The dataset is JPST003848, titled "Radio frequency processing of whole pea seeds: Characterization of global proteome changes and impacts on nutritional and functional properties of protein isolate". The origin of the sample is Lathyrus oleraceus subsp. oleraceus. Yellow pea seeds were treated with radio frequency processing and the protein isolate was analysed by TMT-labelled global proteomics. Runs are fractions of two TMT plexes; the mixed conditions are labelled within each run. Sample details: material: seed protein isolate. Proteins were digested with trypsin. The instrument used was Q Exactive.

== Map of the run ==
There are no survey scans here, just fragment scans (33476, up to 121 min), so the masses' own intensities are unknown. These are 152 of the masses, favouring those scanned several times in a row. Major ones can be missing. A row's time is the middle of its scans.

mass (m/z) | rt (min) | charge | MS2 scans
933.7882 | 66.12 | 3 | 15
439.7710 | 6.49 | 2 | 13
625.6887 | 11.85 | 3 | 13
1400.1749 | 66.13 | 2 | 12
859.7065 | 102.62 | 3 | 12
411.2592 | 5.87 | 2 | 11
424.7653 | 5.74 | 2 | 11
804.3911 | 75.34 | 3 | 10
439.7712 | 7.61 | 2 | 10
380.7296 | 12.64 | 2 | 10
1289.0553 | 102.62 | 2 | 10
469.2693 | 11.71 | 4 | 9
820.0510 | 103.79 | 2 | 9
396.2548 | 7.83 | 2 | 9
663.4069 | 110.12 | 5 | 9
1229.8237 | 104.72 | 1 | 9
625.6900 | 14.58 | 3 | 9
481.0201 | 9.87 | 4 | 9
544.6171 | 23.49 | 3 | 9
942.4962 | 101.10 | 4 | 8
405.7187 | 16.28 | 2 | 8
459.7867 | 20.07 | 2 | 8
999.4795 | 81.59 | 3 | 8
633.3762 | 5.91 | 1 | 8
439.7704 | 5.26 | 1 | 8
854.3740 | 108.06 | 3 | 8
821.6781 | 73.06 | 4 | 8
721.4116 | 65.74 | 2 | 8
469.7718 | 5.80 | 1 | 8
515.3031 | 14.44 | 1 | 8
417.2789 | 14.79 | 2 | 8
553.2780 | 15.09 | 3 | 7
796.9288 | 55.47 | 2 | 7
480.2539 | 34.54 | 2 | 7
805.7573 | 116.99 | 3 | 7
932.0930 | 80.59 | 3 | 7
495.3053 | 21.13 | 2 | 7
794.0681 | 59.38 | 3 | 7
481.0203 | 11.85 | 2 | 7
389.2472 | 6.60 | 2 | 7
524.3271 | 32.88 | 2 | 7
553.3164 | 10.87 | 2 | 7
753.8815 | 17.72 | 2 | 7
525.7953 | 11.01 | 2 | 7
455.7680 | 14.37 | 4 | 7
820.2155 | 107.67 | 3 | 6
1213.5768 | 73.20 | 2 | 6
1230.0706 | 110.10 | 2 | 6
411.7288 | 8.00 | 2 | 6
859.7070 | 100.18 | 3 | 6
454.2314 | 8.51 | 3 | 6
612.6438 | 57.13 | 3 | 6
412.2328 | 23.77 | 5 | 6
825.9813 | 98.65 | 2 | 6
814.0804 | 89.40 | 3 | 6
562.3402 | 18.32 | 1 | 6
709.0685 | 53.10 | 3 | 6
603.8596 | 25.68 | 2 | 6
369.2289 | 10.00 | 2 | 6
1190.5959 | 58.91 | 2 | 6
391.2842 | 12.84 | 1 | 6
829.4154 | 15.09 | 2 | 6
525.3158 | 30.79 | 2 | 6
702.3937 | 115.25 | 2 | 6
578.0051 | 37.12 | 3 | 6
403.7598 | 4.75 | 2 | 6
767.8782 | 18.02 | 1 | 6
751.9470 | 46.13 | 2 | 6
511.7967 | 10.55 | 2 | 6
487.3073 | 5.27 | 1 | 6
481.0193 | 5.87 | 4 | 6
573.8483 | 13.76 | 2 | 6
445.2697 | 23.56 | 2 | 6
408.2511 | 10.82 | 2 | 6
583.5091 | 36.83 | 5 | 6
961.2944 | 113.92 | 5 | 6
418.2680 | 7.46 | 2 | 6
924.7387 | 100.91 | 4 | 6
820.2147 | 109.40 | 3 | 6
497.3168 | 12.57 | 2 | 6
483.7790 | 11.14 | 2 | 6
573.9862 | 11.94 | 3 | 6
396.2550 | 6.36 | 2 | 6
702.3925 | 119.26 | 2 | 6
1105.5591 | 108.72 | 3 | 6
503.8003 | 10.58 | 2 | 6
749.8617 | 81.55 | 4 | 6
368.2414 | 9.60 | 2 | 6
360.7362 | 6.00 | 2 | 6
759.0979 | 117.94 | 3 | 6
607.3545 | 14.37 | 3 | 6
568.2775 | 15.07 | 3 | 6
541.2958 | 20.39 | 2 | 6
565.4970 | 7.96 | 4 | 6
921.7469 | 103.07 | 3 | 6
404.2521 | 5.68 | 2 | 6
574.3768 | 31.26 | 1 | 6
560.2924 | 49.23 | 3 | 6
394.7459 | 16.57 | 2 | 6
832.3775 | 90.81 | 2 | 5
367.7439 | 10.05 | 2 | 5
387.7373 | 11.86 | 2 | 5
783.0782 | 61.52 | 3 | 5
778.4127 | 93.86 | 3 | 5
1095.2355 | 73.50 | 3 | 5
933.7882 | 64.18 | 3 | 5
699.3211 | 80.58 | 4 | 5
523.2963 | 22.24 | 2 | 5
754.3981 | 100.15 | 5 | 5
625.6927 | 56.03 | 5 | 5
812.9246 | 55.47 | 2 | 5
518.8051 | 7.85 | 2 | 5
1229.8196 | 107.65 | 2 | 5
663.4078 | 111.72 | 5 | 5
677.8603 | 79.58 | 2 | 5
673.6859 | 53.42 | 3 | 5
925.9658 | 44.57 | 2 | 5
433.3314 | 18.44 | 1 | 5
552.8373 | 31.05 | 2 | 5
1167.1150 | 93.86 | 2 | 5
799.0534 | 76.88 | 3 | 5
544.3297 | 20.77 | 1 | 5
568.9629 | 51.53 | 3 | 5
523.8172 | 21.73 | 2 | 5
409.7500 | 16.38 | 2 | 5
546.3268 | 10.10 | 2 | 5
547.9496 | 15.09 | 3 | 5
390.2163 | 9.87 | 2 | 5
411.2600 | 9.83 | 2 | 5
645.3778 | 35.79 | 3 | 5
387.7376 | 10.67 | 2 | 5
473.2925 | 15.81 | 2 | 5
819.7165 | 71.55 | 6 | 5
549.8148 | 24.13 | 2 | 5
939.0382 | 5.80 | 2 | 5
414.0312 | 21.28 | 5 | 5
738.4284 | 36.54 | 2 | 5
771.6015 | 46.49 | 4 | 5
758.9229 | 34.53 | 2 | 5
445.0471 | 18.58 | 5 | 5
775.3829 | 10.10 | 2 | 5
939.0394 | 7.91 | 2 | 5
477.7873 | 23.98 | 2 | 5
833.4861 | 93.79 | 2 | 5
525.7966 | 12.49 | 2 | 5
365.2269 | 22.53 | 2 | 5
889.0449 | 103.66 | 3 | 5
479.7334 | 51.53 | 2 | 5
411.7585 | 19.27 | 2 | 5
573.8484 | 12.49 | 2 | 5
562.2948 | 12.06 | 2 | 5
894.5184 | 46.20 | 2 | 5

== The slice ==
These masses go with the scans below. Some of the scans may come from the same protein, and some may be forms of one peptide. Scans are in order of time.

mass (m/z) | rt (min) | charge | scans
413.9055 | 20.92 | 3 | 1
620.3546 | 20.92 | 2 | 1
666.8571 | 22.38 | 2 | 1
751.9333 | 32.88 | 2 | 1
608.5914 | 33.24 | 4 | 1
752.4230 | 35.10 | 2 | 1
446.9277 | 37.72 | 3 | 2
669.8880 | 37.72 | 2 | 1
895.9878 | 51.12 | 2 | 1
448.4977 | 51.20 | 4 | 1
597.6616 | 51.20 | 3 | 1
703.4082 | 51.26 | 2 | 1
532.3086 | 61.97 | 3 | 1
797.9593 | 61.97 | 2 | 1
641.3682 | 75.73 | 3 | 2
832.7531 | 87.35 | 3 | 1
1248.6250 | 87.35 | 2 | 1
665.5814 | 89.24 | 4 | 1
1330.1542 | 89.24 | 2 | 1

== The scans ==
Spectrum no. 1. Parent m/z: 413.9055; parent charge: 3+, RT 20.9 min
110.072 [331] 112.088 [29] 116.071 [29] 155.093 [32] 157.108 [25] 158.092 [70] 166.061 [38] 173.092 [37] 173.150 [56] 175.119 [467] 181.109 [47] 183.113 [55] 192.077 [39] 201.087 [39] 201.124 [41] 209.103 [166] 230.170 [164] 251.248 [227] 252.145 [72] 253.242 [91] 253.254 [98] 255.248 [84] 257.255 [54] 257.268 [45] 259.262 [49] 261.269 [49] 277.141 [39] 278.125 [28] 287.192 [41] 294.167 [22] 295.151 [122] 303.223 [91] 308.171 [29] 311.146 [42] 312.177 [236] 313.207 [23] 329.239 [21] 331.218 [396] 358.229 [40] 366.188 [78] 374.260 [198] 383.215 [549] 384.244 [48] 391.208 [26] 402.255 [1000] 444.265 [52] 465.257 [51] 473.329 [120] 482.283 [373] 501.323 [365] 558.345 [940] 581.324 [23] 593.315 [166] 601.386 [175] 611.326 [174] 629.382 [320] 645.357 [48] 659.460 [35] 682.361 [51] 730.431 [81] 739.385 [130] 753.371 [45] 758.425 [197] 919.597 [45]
Candidate: (tmt)-TAVGAEVAHR
Confidence: 0.99
From: Mitochondrial porin (KIW84_011940, A0A9D5BGC6)
Annotation:
175.119: y1
312.177: y2
383.215: y3
482.283: y4
611.326: y5
682.361: y6
739.385: y7
331.218: b1
402.255: b2
501.323: b3
558.345: b4
629.382: b5
758.425: b6
157.108: y1-H2O
158.092: y1-NH3
294.167: y2-H2O
295.151: y2-NH3
366.188: y3-NH3
465.257: y4-NH3
593.315: y5-H2O
384.244: b2-H2O
303.223: a1
374.260: a2
473.329: a3
601.386: a5
730.431: a6
173.092: int. AE-CO
181.109: int. AH-CO
201.087: int. AE
209.103: int. AH
308.171: int. VAH
110.072: immonium H
112.088: immonium R-NH3
230.170: whole tag

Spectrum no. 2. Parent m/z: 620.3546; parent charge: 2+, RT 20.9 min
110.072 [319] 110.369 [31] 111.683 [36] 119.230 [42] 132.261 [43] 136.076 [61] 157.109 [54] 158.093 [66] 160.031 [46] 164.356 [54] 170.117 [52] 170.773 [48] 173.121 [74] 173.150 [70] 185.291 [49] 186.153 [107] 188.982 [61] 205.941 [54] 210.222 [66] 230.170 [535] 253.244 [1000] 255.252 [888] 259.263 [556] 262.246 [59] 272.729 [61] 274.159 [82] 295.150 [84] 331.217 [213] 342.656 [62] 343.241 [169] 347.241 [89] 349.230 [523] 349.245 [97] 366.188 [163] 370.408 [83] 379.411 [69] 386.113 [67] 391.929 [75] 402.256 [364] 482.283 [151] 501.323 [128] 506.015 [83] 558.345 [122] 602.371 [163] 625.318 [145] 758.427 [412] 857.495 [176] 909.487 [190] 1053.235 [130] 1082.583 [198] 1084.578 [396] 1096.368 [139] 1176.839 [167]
Same neutral mass as scan 1, in a different charge state and at about the same time. Recurring here: that scan's b1, b2, b3, b4, b6 and y4.
Candidate: (tmt)-TAVGAEVAHR
Confidence: 0.99
From: Mitochondrial porin (KIW84_011940, A0A9D5BGC6)
Annotation:
482.283: y4
909.487: y9
331.217: b1
402.256: b2
501.323: b3
558.345: b4
758.427: b6
857.495: b7
157.109: y1-H2O
158.093: y1-NH3
295.150: y2-NH3
366.188: y3-NH3
110.072: immonium H
230.170: whole tag

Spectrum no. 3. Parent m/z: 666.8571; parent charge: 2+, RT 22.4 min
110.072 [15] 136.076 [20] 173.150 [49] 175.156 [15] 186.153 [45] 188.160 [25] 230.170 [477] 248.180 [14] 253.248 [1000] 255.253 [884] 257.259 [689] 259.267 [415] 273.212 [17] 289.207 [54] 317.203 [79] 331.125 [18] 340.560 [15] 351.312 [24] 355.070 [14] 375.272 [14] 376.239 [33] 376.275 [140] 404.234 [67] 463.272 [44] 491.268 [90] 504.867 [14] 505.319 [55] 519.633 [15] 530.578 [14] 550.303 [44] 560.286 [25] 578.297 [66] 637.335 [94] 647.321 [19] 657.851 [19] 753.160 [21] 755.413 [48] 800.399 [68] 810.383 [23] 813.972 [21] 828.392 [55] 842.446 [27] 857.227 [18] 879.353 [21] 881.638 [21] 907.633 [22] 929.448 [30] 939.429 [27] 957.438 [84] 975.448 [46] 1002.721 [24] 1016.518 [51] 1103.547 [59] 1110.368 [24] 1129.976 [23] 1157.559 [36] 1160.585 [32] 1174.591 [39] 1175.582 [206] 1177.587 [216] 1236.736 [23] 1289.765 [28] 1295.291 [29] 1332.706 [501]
Candidate: (tmt)-SSSSSYEK(tmt)
Confidence: 0.99
From: Nicotinamidase 2 (KIW84_063161, A0A9D4W6Y5)
Annotation:
376.275: y1
505.319: y2
755.413: y4
842.446: y5
1016.518: y7
317.203: b1
404.234: b2
491.268: b3
578.297: b4
828.392: b6
957.438: b7
560.286: b4-H2O
647.321: b5-H2O
810.383: b6-H2O
939.429: b7-H2O
289.207: a1
376.239: a2
463.272: a3
550.303: a4
800.399: a6
657.851: p-H2O^2
1332.706: p
136.076: immonium Y
230.170: whole tag

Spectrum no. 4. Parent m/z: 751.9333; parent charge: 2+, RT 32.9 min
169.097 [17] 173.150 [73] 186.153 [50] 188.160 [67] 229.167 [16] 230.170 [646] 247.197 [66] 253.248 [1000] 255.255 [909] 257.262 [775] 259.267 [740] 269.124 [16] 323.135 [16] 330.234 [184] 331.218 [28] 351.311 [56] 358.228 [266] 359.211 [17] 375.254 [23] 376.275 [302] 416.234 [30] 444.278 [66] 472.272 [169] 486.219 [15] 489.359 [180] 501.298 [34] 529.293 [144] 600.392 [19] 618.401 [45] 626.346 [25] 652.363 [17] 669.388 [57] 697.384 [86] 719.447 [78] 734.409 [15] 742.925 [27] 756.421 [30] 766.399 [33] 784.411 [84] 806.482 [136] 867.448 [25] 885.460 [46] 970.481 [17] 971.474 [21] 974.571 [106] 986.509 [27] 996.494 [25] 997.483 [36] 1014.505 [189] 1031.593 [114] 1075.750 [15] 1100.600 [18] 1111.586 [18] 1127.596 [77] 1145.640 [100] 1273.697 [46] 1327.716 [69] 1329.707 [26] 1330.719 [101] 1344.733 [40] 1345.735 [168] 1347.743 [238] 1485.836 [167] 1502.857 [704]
Candidate: (tmt)-QNGPASTEIK(tmt)
Confidence: 0.99
From: Protein disulfide-isomerase (KIW84_052612, A0A9D4WP68)
Annotation:
376.275: y1
489.359: y2
618.401: y3
719.447: y4
806.482: y5
974.571: y7
1031.593: y8
1145.640: y9
358.228: b1
472.272: b2
529.293: b3
626.346: b4
697.384: b5
784.411: b6
885.460: b7
1014.505: b8
1127.596: b9
600.392: y3-H2O
766.399: b6-H2O
867.448: b7-H2O
996.494: b8-H2O
997.483: b8-NH3
330.234: a1
444.278: a2
501.298: a3
669.388: a5
756.421: a6
986.509: a8
742.925: p-H2O^2
1502.857: p
269.124: int. NGP
486.219: int. PASTE
230.170: whole tag

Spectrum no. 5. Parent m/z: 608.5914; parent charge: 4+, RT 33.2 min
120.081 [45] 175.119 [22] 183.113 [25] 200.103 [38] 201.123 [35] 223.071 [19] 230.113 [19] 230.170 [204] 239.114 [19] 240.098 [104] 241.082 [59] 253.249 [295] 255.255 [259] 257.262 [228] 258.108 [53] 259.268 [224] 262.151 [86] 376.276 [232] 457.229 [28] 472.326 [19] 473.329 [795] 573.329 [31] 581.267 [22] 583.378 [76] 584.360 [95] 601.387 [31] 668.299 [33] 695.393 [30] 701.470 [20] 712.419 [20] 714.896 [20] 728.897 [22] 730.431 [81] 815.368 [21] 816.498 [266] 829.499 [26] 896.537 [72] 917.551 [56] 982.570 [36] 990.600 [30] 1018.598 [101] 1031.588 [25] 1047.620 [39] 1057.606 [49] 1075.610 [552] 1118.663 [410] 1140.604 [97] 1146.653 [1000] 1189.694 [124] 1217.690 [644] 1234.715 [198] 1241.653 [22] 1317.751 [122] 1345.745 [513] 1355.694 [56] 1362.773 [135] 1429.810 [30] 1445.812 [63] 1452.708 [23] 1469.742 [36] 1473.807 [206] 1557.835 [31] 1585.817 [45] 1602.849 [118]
Candidate: (tmt)-NK(tmt)DTTGAAQQEVEQPK(tmt)
Confidence: 0.99
From: Protein disulfide-isomerase (KIW84_052612, A0A9D4WP68)
Annotation:
376.276: y1
473.329: y2
601.387: y3
730.431: y4
829.499: y5
701.470: b2
816.498: b3
917.551: b4
1018.598: b5
1075.610: b6
1146.653: b7
1217.690: b8
1345.745: b9
1473.807: b10
1602.849: b11
583.378: y3-H2O
584.360: y3-NH3
712.419: y4-H2O
1057.606: b6-H2O
728.897: b10-NH3^2
1585.817: b11-NH3
990.600: a5
1047.620: a6
1118.663: a7
1189.694: a8
1317.751: a9
1445.812: a10
200.103: int. AQ
230.113: int. TGA
240.098: int. QE-H2O
258.108: int. QE
230.170: whole tag

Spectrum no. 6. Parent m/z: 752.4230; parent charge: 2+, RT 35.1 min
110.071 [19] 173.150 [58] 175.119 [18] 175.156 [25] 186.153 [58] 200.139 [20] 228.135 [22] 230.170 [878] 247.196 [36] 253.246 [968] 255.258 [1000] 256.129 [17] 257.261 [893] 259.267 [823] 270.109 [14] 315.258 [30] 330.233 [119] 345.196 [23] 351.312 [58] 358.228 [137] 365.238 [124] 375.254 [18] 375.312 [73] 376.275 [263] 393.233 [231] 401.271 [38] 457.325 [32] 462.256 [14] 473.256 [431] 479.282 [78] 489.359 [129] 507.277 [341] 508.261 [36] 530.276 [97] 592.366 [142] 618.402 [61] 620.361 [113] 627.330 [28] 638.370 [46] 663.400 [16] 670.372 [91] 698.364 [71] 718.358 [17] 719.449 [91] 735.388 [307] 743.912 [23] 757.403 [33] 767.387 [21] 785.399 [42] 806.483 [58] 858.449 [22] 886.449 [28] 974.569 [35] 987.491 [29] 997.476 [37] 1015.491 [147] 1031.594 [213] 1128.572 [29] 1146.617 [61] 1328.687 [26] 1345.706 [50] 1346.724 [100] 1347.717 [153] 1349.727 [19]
Against scan 4, this peptide measures about 0.98 Da heavier. Shared peaks include scan 4's b1, y1, y2, y3, y4, y5, y7 and y8. Shifted by that mass: scan 4's b2 to 473.256, b3 to 530.276, b4 to 627.330, b5 to 698.364, b6 to 785.399.
Candidate: (tmt)-QN(deam)GPASTEIK(tmt)
Confidence: 0.99
From: Protein disulfide-isomerase (KIW84_052612, A0A9D4WP68)
Annotation:
376.275: y1
489.359: y2
618.402: y3
719.449: y4
806.483: y5
974.569: y7
1031.594: y8
1146.617: y9
358.228: b1
473.256: b2
530.276: b3
627.330: b4
698.364: b5
785.399: b6
886.449: b7
1015.491: b8
1128.572: b9
767.387: b6-H2O
997.476: b8-H2O
330.233: a1
670.372: a5
757.403: a6
858.449: a7
987.491: a8
743.912: p-NH3^2
256.129: int. PAS
270.109: int. N(deam)GP
230.170: whole tag

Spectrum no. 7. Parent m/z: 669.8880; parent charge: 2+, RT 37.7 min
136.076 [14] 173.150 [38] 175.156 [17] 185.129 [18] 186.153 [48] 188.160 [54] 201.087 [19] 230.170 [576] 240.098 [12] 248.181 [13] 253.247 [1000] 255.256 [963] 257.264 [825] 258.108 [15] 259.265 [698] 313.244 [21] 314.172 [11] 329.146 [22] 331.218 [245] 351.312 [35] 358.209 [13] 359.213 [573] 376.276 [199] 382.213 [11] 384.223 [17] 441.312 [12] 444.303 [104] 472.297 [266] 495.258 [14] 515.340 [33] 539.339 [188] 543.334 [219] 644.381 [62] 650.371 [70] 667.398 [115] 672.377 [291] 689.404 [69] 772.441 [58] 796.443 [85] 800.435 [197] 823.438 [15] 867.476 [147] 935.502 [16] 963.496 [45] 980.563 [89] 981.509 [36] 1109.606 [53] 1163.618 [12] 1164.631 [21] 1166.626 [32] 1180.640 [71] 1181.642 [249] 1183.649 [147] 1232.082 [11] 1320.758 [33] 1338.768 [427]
Candidate: (tmt)-EIAEQYK(tmt)
Confidence: 0.99
From: Protein disulfide-isomerase (KIW84_052612, A0A9D4WP68)
Annotation:
376.276: y1
539.339: y2
667.398: y3
796.443: y4
867.476: y5
980.563: y6
359.213: b1
472.297: b2
543.334: b3
672.377: b4
800.435: b5
963.496: b6
650.371: y3-NH3
331.218: a1
444.303: a2
515.340: a3
644.381: a4
772.441: a5
935.502: a6
1338.768: p
314.172: int. IAE
329.146: int. AEQ
136.076: immonium Y
230.170: whole tag

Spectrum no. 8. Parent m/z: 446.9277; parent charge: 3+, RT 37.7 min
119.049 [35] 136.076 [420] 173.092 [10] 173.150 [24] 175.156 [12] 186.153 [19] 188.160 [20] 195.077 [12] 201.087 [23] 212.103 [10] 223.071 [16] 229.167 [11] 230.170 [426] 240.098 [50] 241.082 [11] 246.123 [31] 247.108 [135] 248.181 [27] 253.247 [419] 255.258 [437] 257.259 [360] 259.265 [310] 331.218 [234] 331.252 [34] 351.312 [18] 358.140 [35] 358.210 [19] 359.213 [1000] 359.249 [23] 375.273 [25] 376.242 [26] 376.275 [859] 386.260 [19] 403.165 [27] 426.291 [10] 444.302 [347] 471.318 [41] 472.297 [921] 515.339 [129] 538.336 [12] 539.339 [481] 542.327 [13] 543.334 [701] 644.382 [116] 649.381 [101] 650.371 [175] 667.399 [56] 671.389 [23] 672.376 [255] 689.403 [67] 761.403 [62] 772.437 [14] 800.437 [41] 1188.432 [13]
Same neutral mass as scan 7, at another charge and at about the same time. Recurring here: that scan's b1, b2, b3, b4, b5, y1, y2 and y3.
Candidate: (tmt)-EIAEQYK(tmt)
Confidence: 0.99
From: Protein disulfide-isomerase (KIW84_052612, A0A9D4WP68)
Annotation:
376.275: y1
539.339: y2
667.399: y3
359.213: b1
472.297: b2
543.334: b3
672.376: b4
800.437: b5
359.249: y1-NH3
650.371: y3-NH3
331.218: a1
444.302: a2
515.339: a3
644.382: a4
772.437: a5
173.092: int. AE-CO
201.087: int. AE
136.076: immonium Y
230.170: whole tag

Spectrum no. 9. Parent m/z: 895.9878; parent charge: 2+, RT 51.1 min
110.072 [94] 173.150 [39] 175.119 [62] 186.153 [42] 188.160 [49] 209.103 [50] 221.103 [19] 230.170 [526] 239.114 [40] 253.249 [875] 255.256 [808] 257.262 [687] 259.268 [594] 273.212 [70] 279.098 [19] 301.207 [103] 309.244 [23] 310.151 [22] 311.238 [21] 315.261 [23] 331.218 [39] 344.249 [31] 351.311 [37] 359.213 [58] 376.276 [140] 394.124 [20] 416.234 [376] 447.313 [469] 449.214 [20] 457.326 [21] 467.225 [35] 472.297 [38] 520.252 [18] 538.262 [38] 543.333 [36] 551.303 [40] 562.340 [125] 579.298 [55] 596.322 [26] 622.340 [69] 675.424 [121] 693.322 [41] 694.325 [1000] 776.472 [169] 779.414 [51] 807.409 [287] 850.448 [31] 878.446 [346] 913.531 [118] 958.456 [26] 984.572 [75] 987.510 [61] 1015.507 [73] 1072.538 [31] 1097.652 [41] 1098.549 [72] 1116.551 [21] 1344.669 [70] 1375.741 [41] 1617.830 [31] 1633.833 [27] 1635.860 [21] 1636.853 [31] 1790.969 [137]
Candidate: (tmt)-ADYDIAHTLDAK(tmt)
Confidence: 0.99
From: Protein disulfide-isomerase (KIW84_052612, A0A9D4WP68)
Annotation:
376.276: y1
447.313: y2
562.340: y3
675.424: y4
776.472: y5
913.531: y6
984.572: y7
1097.652: y8
1375.741: y10
301.207: b1
416.234: b2
579.298: b3
694.325: b4
807.409: b5
878.446: b6
1015.507: b7
1116.551: b8
1344.669: b10
1098.549: b8-H2O
273.212: a1
551.303: a3
779.414: a5
850.448: a6
987.510: a7
1790.969: p
209.103: int. AH
221.103: int. HT-H2O
239.114: int. HT
279.098: int. DY
310.151: int. AHT
394.124: int. DYD
467.225: int. HTLD
110.072: immonium H
230.170: whole tag

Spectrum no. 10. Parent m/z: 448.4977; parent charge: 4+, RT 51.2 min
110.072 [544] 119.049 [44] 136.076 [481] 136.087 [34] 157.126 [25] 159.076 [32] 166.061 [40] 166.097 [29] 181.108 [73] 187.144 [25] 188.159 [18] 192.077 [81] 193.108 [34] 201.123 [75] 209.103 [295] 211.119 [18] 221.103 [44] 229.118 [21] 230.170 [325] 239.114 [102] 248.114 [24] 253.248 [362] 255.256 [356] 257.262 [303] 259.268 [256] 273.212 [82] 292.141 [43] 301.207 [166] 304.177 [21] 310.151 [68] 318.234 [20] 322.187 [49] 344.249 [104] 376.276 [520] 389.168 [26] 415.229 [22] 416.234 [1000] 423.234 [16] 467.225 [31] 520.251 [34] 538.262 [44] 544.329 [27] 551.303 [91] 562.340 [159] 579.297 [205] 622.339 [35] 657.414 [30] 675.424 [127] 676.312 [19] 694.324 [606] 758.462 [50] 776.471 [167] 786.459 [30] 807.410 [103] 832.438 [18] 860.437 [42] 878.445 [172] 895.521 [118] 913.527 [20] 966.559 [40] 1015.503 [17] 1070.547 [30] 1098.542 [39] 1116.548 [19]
The same neutral mass as scan 9, at another charge and at about the same time. Recurring here: scan 9's b6, b7, b8, y1, y3, y4, y5 and y6.
Candidate: (tmt)-ADYDIAHTLDAK(tmt)
Confidence: 0.99
From: Protein disulfide-isomerase (KIW84_052612, A0A9D4WP68)
Annotation:
376.276: y1
562.340: y3
675.424: y4
776.471: y5
913.527: y6
301.207: b1
416.234: b2
579.297: b3
694.324: b4
807.410: b5
878.445: b6
1015.503: b7
1116.548: b8
544.329: y3-H2O
657.414: y4-H2O
758.462: y5-H2O
895.521: y6-H2O
966.559: y7-H2O
676.312: b4-H2O
860.437: b6-H2O
1098.542: b8-H2O
273.212: a1
551.303: a3
181.108: int. AH-CO
201.123: int. DI-CO
209.103: int. AH
211.119: int. HT-CO
221.103: int. HT-H2O
229.118: int. DI
239.114: int. HT
292.141: int. AHT-H2O
310.151: int. AHT
322.187: int. IAH
423.234: int. IAHT
467.225: int. HTLD
110.072: immonium H
136.076: immonium Y
230.170: whole tag

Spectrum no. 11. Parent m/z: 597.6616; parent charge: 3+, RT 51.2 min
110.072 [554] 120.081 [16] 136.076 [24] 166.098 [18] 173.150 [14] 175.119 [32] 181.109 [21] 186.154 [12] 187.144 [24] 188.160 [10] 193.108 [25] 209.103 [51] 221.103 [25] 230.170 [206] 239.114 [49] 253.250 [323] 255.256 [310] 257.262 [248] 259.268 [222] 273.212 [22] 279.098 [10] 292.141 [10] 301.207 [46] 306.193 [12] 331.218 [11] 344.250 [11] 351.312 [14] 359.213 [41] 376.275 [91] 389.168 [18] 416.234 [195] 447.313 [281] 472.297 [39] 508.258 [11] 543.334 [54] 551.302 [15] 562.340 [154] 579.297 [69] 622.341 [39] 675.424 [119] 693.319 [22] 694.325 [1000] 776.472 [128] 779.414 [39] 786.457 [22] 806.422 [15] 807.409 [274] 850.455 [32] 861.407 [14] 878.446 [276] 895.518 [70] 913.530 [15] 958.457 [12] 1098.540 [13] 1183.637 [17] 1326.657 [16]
Same neutral mass as scan 10, in a different charge state and at about the same time. Shared peaks include scan 10's b4, b5, b6, y1, y3, y4, y5 and y6.
Candidate: (tmt)-ADYDIAHTLDAK(tmt)
Confidence: 0.99
From: Protein disulfide-isomerase (KIW84_052612, A0A9D4WP68)
Annotation:
376.275: y1
447.313: y2
562.340: y3
675.424: y4
776.472: y5
913.530: y6
301.207: b1
416.234: b2
579.297: b3
694.325: b4
807.409: b5
878.446: b6
508.258: b7^2
895.518: y6-H2O
1098.540: b8-H2O
1326.657: b10-H2O
273.212: a1
551.302: a3
779.414: a5
850.455: a6
181.109: int. AH-CO
209.103: int. AH
221.103: int. HT-H2O
239.114: int. HT
279.098: int. DY
110.072: immonium H
136.076: immonium Y
230.170: whole tag

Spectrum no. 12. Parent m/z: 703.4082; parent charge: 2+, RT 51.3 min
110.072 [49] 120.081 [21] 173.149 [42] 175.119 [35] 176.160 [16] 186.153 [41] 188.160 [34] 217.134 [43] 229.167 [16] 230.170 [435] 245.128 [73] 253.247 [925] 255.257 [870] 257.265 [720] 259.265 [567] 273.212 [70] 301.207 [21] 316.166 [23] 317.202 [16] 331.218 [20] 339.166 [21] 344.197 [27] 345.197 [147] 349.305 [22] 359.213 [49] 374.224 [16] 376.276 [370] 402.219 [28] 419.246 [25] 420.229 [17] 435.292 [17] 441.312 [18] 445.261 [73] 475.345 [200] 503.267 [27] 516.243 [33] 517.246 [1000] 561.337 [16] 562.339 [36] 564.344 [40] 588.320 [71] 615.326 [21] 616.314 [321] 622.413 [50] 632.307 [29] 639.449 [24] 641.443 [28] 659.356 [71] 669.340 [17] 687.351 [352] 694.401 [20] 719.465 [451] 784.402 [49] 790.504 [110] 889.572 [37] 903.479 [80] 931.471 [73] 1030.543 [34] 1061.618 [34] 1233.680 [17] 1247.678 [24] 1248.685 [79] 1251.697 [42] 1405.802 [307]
Candidate: (tmt)-DGDVAPFVK(tmt)
Confidence: 0.99
From: Protein disulfide-isomerase (KIW84_052612, A0A9D4WP68)
Annotation:
376.276: y1
475.345: y2
622.413: y3
719.465: y4
790.504: y5
889.572: y6
1061.618: y8
345.197: b1
402.219: b2
517.246: b3
616.314: b4
687.351: b5
784.402: b6
931.471: b7
1030.543: b8
669.340: b5-H2O
317.202: a1
374.224: a2
588.320: a4
659.356: a5
903.479: a7
694.401: p-H2O^2
1405.802: p
316.166: int. APF
344.197: int. PFV
120.081: immonium F
230.170: whole tag

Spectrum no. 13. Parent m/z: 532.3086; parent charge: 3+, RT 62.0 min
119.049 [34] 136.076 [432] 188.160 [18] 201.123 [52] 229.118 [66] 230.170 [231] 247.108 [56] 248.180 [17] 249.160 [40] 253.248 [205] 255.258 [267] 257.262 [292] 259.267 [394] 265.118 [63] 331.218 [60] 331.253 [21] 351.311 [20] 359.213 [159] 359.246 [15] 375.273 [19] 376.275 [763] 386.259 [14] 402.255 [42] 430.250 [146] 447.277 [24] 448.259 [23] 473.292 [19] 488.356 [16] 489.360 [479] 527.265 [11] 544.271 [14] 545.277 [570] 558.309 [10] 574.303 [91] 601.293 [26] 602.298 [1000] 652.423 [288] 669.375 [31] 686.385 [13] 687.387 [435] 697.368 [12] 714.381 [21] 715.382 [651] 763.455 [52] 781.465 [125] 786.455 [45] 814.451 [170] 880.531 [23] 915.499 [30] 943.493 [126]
Candidate: (tmt)-EADGIVEYLK(tmt)
Confidence: 0.99
From: Protein disulfide-isomerase (KIW84_052612, A0A9D4WP68)
Annotation:
376.275: y1
489.360: y2
652.423: y3
781.465: y4
880.531: y5
359.213: b1
430.250: b2
545.277: b3
602.298: b4
715.382: b5
814.451: b6
943.493: b7
359.246: y1-NH3
763.455: y4-H2O
527.265: b3-H2O
697.368: b5-H2O
331.218: a1
402.255: a2
574.303: a4
687.387: a5
786.455: a6
915.499: a7
201.123: int. VE-CO
229.118: int. VE
136.076: immonium Y
230.170: whole tag

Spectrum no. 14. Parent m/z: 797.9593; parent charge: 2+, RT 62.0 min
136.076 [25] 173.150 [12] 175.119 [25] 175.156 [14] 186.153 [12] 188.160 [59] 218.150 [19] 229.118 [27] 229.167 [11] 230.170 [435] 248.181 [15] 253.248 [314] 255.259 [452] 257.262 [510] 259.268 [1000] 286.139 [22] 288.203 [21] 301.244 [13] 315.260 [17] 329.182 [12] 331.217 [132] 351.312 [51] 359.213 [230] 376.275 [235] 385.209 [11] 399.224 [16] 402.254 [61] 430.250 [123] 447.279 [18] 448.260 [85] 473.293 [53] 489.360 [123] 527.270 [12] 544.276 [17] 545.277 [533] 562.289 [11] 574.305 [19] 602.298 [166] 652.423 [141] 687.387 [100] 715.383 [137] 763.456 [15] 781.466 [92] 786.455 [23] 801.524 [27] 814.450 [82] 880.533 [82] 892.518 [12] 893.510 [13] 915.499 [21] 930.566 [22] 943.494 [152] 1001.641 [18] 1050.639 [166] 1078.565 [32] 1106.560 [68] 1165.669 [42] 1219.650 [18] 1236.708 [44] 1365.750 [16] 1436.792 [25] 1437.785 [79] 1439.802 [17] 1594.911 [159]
The same neutral mass as scan 13, in a different charge state and at about the same time. Shared peaks include that scan's b5, b6, b7, y1, y2, y3, y4 and y5.
Candidate: (tmt)-EADGIVEYLK(tmt)
Confidence: 0.99
From: Protein disulfide-isomerase (KIW84_052612, A0A9D4WP68)
Annotation:
376.275: y1
489.360: y2
652.423: y3
781.466: y4
880.533: y5
1050.639: y7
1165.669: y8
1236.708: y9
359.213: b1
430.250: b2
545.277: b3
602.298: b4
715.383: b5
814.450: b6
943.494: b7
1106.560: b8
1219.650: b9
763.456: y4-H2O
527.270: b3-H2O
331.217: a1
402.254: a2
574.305: a4
687.387: a5
786.455: a6
915.499: a7
1078.565: a8
1594.911: p
229.118: int. VE
286.139: int. DGI
385.209: int. DGIV
399.224: int. GIVE
136.076: immonium Y
230.170: whole tag

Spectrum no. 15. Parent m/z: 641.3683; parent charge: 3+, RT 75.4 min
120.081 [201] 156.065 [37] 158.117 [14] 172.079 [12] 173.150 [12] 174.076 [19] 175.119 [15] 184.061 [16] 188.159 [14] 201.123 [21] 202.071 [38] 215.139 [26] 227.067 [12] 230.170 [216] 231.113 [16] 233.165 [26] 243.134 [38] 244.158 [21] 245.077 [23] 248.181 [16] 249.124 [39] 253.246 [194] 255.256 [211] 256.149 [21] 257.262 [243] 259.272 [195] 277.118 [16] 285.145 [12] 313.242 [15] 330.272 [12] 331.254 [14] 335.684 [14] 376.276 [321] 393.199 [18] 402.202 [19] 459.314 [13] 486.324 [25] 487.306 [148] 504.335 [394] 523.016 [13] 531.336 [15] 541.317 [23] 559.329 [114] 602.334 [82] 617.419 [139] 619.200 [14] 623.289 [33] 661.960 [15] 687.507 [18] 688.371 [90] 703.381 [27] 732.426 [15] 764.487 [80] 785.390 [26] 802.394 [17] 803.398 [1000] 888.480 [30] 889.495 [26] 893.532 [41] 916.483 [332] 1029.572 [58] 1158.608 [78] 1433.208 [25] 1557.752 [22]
Candidate: (tmt)-TK(succ)EDIIEFIQK(tmt)
Confidence: 0.90
From: Protein disulfide-isomerase (KIW84_052612, A0A9D4WP68)
Annotation:
376.276: y1
504.335: y2
617.419: y3
764.487: y4
893.532: y5
559.329: b2
688.371: b3
803.398: b4
402.202: b4^2
916.483: b5
1029.572: b6
1158.608: b7
486.324: y2-H2O
487.306: y2-NH3
244.158: y2-NH3^2
541.317: b2-H2O
335.684: b3-H2O^2
785.390: b4-H2O
393.199: b4-H2O^2
531.336: a2
215.139: int. IE-CO
227.067: int. ED-H2O
243.134: int. IE
245.077: int. ED
249.124: int. EF-CO
277.118: int. EF
120.081: immonium F
230.170: whole tag

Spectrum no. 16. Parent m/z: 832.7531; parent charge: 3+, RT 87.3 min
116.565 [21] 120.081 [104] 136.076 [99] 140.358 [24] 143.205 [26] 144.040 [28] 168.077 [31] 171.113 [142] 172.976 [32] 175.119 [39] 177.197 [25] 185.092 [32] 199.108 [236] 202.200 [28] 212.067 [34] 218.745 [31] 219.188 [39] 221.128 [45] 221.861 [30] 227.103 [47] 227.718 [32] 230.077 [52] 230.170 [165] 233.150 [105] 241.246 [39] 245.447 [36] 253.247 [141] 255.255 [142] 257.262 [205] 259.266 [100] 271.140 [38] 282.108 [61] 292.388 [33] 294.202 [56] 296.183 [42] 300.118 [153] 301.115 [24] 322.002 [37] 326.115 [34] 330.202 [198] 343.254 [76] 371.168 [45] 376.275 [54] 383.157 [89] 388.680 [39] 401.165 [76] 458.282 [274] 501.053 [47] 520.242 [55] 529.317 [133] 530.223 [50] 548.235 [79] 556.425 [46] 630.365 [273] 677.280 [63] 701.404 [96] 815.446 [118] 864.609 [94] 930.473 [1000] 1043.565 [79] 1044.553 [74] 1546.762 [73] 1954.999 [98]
Candidate: (tmt)-LDATANDIPSDTFEVQGYPTL
Confidence: 0.99
From: Protein disulfide-isomerase (KIW84_052612, A0A9D4WP68)
Annotation:
233.150: y2
330.202: y3
343.254: b1
458.282: b2
529.317: b3
630.365: b4
701.404: b5
815.446: b6
930.473: b7
1043.565: b8
171.113: int. PT-CO
185.092: int. PS
199.108: int. PT
230.077: int. ND
282.108: int. PSD-H2O
300.118: int. PSD
301.115: int. AND
401.165: int. PSDT
548.235: int. PSDTF
677.280: int. PSDTFE
120.081: immonium F
136.076: immonium Y
230.170: whole tag

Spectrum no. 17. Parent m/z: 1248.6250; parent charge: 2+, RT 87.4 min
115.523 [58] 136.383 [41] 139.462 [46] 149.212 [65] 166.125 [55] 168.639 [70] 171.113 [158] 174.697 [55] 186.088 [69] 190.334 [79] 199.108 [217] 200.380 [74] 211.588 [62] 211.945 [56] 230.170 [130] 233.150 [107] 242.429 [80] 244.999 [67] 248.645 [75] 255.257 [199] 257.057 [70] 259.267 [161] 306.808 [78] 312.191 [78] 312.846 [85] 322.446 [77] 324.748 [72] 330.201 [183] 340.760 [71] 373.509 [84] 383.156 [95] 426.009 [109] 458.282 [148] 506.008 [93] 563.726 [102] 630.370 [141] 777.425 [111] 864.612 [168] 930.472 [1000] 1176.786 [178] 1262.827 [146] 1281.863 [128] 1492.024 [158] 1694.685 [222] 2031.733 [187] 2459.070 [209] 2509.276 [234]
The same neutral mass as scan 16, in a different charge state and at about the same time. Recurring here: scan 16's b2, b4, b7, y2 and y3.
Candidate: (tmt)-LDATANDIPSDTFEVQGYPTL
Confidence: 0.90
From: Protein disulfide-isomerase (KIW84_052612, A0A9D4WP68)
Annotation:
233.150: y2
330.201: y3
777.425: y7
458.282: b2
630.370: b4
930.472: b7
312.191: y3-H2O
230.170: whole tag

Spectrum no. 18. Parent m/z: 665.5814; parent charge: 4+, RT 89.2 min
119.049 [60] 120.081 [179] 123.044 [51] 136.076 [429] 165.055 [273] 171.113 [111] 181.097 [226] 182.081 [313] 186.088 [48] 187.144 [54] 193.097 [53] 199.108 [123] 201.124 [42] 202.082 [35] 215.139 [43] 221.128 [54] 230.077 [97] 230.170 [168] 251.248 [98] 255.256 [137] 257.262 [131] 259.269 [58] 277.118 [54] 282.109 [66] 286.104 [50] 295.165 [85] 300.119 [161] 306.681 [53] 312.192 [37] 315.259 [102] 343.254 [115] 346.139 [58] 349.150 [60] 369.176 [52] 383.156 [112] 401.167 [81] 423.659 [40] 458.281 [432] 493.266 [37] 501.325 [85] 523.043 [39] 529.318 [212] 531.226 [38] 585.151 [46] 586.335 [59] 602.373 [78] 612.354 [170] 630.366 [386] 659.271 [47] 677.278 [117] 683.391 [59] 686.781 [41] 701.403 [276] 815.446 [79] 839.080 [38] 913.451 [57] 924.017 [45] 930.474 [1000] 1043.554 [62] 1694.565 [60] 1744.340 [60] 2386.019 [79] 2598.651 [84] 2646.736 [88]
Compared with scan 16, the neutral mass is about 163.06 Da heavier. Shared peaks include that scan's b1, b2, b3, b4, b5, b6, b7 and b8. Shifted by that mass: that scan's y3 to 493.266 (y4 here).
Candidate: (tmt)-LDATANDIPSDTFEVQGYPTLY
Confidence: 0.99
From: Protein disulfide-isomerase (KIW84_052612, A0A9D4WP68)
Annotation:
182.081: y1
295.165: y2
493.266: y4
343.254: b1
458.281: b2
529.318: b3
630.366: b4
701.403: b5
815.446: b6
930.474: b7
1043.554: b8
612.354: b4-H2O
683.391: b5-H2O
913.451: b7-NH3
315.259: a1
501.325: a3
602.373: a4
171.113: int. PT-CO
181.097: int. PT-H2O
186.088: int. AN
187.144: int. TL-CO
199.108: int. PT
202.082: int. ND-CO
215.139: int. TL
230.077: int. ND
277.118: int. FE
282.109: int. PSD-H2O
300.119: int. PSD
312.192: int. PTL
349.150: int. QGY
401.167: int. PSDT
677.278: int. PSDTFE
120.081: immonium F
136.076: immonium Y
230.170: whole tag

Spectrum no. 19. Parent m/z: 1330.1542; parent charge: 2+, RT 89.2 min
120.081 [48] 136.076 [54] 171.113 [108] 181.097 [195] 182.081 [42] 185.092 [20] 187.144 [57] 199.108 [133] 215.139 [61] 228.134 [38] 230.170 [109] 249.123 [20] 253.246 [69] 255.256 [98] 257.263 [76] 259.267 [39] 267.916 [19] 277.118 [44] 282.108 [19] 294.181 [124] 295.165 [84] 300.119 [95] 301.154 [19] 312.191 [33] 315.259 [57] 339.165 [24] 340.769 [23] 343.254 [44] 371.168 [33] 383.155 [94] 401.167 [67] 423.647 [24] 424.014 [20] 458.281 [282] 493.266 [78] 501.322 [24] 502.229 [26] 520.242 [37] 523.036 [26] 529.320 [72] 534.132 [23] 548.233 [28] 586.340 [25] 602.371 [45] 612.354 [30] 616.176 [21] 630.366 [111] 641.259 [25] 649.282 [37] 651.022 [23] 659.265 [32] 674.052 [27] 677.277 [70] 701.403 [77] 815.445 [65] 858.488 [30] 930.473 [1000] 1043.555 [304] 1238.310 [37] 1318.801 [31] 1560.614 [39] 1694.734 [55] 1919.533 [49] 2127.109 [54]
The same neutral mass as scan 18, in a different charge state and at about the same time. Shared peaks include scan 18's b4, b5, b6, b7, b8, y1, y2 and y4.
Candidate: (tmt)-LDATANDIPSDTFEVQGYPTLY
Confidence: 0.99
From: Protein disulfide-isomerase (KIW84_052612, A0A9D4WP68)
Annotation:
182.081: y1
295.165: y2
493.266: y4
343.254: b1
458.281: b2
529.320: b3
630.366: b4
701.403: b5
815.445: b6
930.473: b7
1043.555: b8
612.354: b4-H2O
315.259: a1
501.322: a3
602.371: a4
171.113: int. PT-CO
181.097: int. PT-H2O
185.092: int. PS
187.144: int. TL-CO
199.108: int. PT
215.139: int. TL
228.134: int. VQ
249.123: int. TF
277.118: int. FE
282.108: int. PSD-H2O
294.181: int. PTL-H2O
300.119: int. PSD
312.191: int. PTL
401.167: int. PSDT
548.233: int. PSDTF
677.277: int. PSDTFE
120.081: immonium F
136.076: immonium Y
230.170: whole tag

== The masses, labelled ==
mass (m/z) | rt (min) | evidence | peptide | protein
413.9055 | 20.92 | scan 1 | (tmt)-TAVGAEVAHR | Mitochondrial porin (A0A9D5BGC6)
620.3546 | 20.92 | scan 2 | (tmt)-TAVGAEVAHR | Mitochondrial porin (A0A9D5BGC6)
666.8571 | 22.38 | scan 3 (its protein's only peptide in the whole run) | (tmt)-SSSSSYEK(tmt) | Nicotinamidase 2 (A0A9D4W6Y5) (rests on one peptide)
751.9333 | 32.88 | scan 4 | (tmt)-QNGPASTEIK(tmt) | Protein disulfide-isomerase (A0A9D4WP68)
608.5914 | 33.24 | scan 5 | (tmt)-NK(tmt)DTTGAAQQEVEQPK(tmt) | Protein disulfide-isomerase (A0A9D4WP68)
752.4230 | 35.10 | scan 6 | (tmt)-QN(deam)GPASTEIK(tmt) | Protein disulfide-isomerase (A0A9D4WP68)
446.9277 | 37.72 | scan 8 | (tmt)-EIAEQYK(tmt) | Protein disulfide-isomerase (A0A9D4WP68)
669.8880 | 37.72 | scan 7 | (tmt)-EIAEQYK(tmt) | Protein disulfide-isomerase (A0A9D4WP68)
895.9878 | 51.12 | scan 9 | (tmt)-ADYDIAHTLDAK(tmt) | Protein disulfide-isomerase (A0A9D4WP68)
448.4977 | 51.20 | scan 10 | (tmt)-ADYDIAHTLDAK(tmt) | Protein disulfide-isomerase (A0A9D4WP68)
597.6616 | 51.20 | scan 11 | (tmt)-ADYDIAHTLDAK(tmt) | Protein disulfide-isomerase (A0A9D4WP68)
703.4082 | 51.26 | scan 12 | (tmt)-DGDVAPFVK(tmt) | Protein disulfide-isomerase (A0A9D4WP68)
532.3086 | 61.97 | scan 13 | (tmt)-EADGIVEYLK(tmt) | Protein disulfide-isomerase (A0A9D4WP68)
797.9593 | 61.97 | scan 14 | (tmt)-EADGIVEYLK(tmt) | Protein disulfide-isomerase (A0A9D4WP68)
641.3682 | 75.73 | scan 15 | (tmt)-TK(succ)EDIIEFIQK(tmt) | Protein disulfide-isomerase (A0A9D4WP68)
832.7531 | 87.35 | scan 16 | (tmt)-LDATANDIPSDTFEVQGYPTL | Protein disulfide-isomerase (A0A9D4WP68)
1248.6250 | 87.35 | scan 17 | (tmt)-LDATANDIPSDTFEVQGYPTL | Protein disulfide-isomerase (A0A9D4WP68)
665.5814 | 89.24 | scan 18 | (tmt)-LDATANDIPSDTFEVQGYPTLY | Protein disulfide-isomerase (A0A9D4WP68)
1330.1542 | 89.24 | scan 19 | (tmt)-LDATANDIPSDTFEVQGYPTLY | Protein disulfide-isomerase (A0A9D4WP68)

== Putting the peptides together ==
- Scans 4, 5, 6, 7, 8, 9, 10, 11, 12, 13, 14, 15, 16, 17, 18 and 19: 9 peptides of Protein disulfide-isomerase (KIW84_052612, A0A9D4WP68). These scans cover residues 129-138, 140-149, 189-200, 291-297, 357-365, 433-454 and 470-496 of its 510 residues.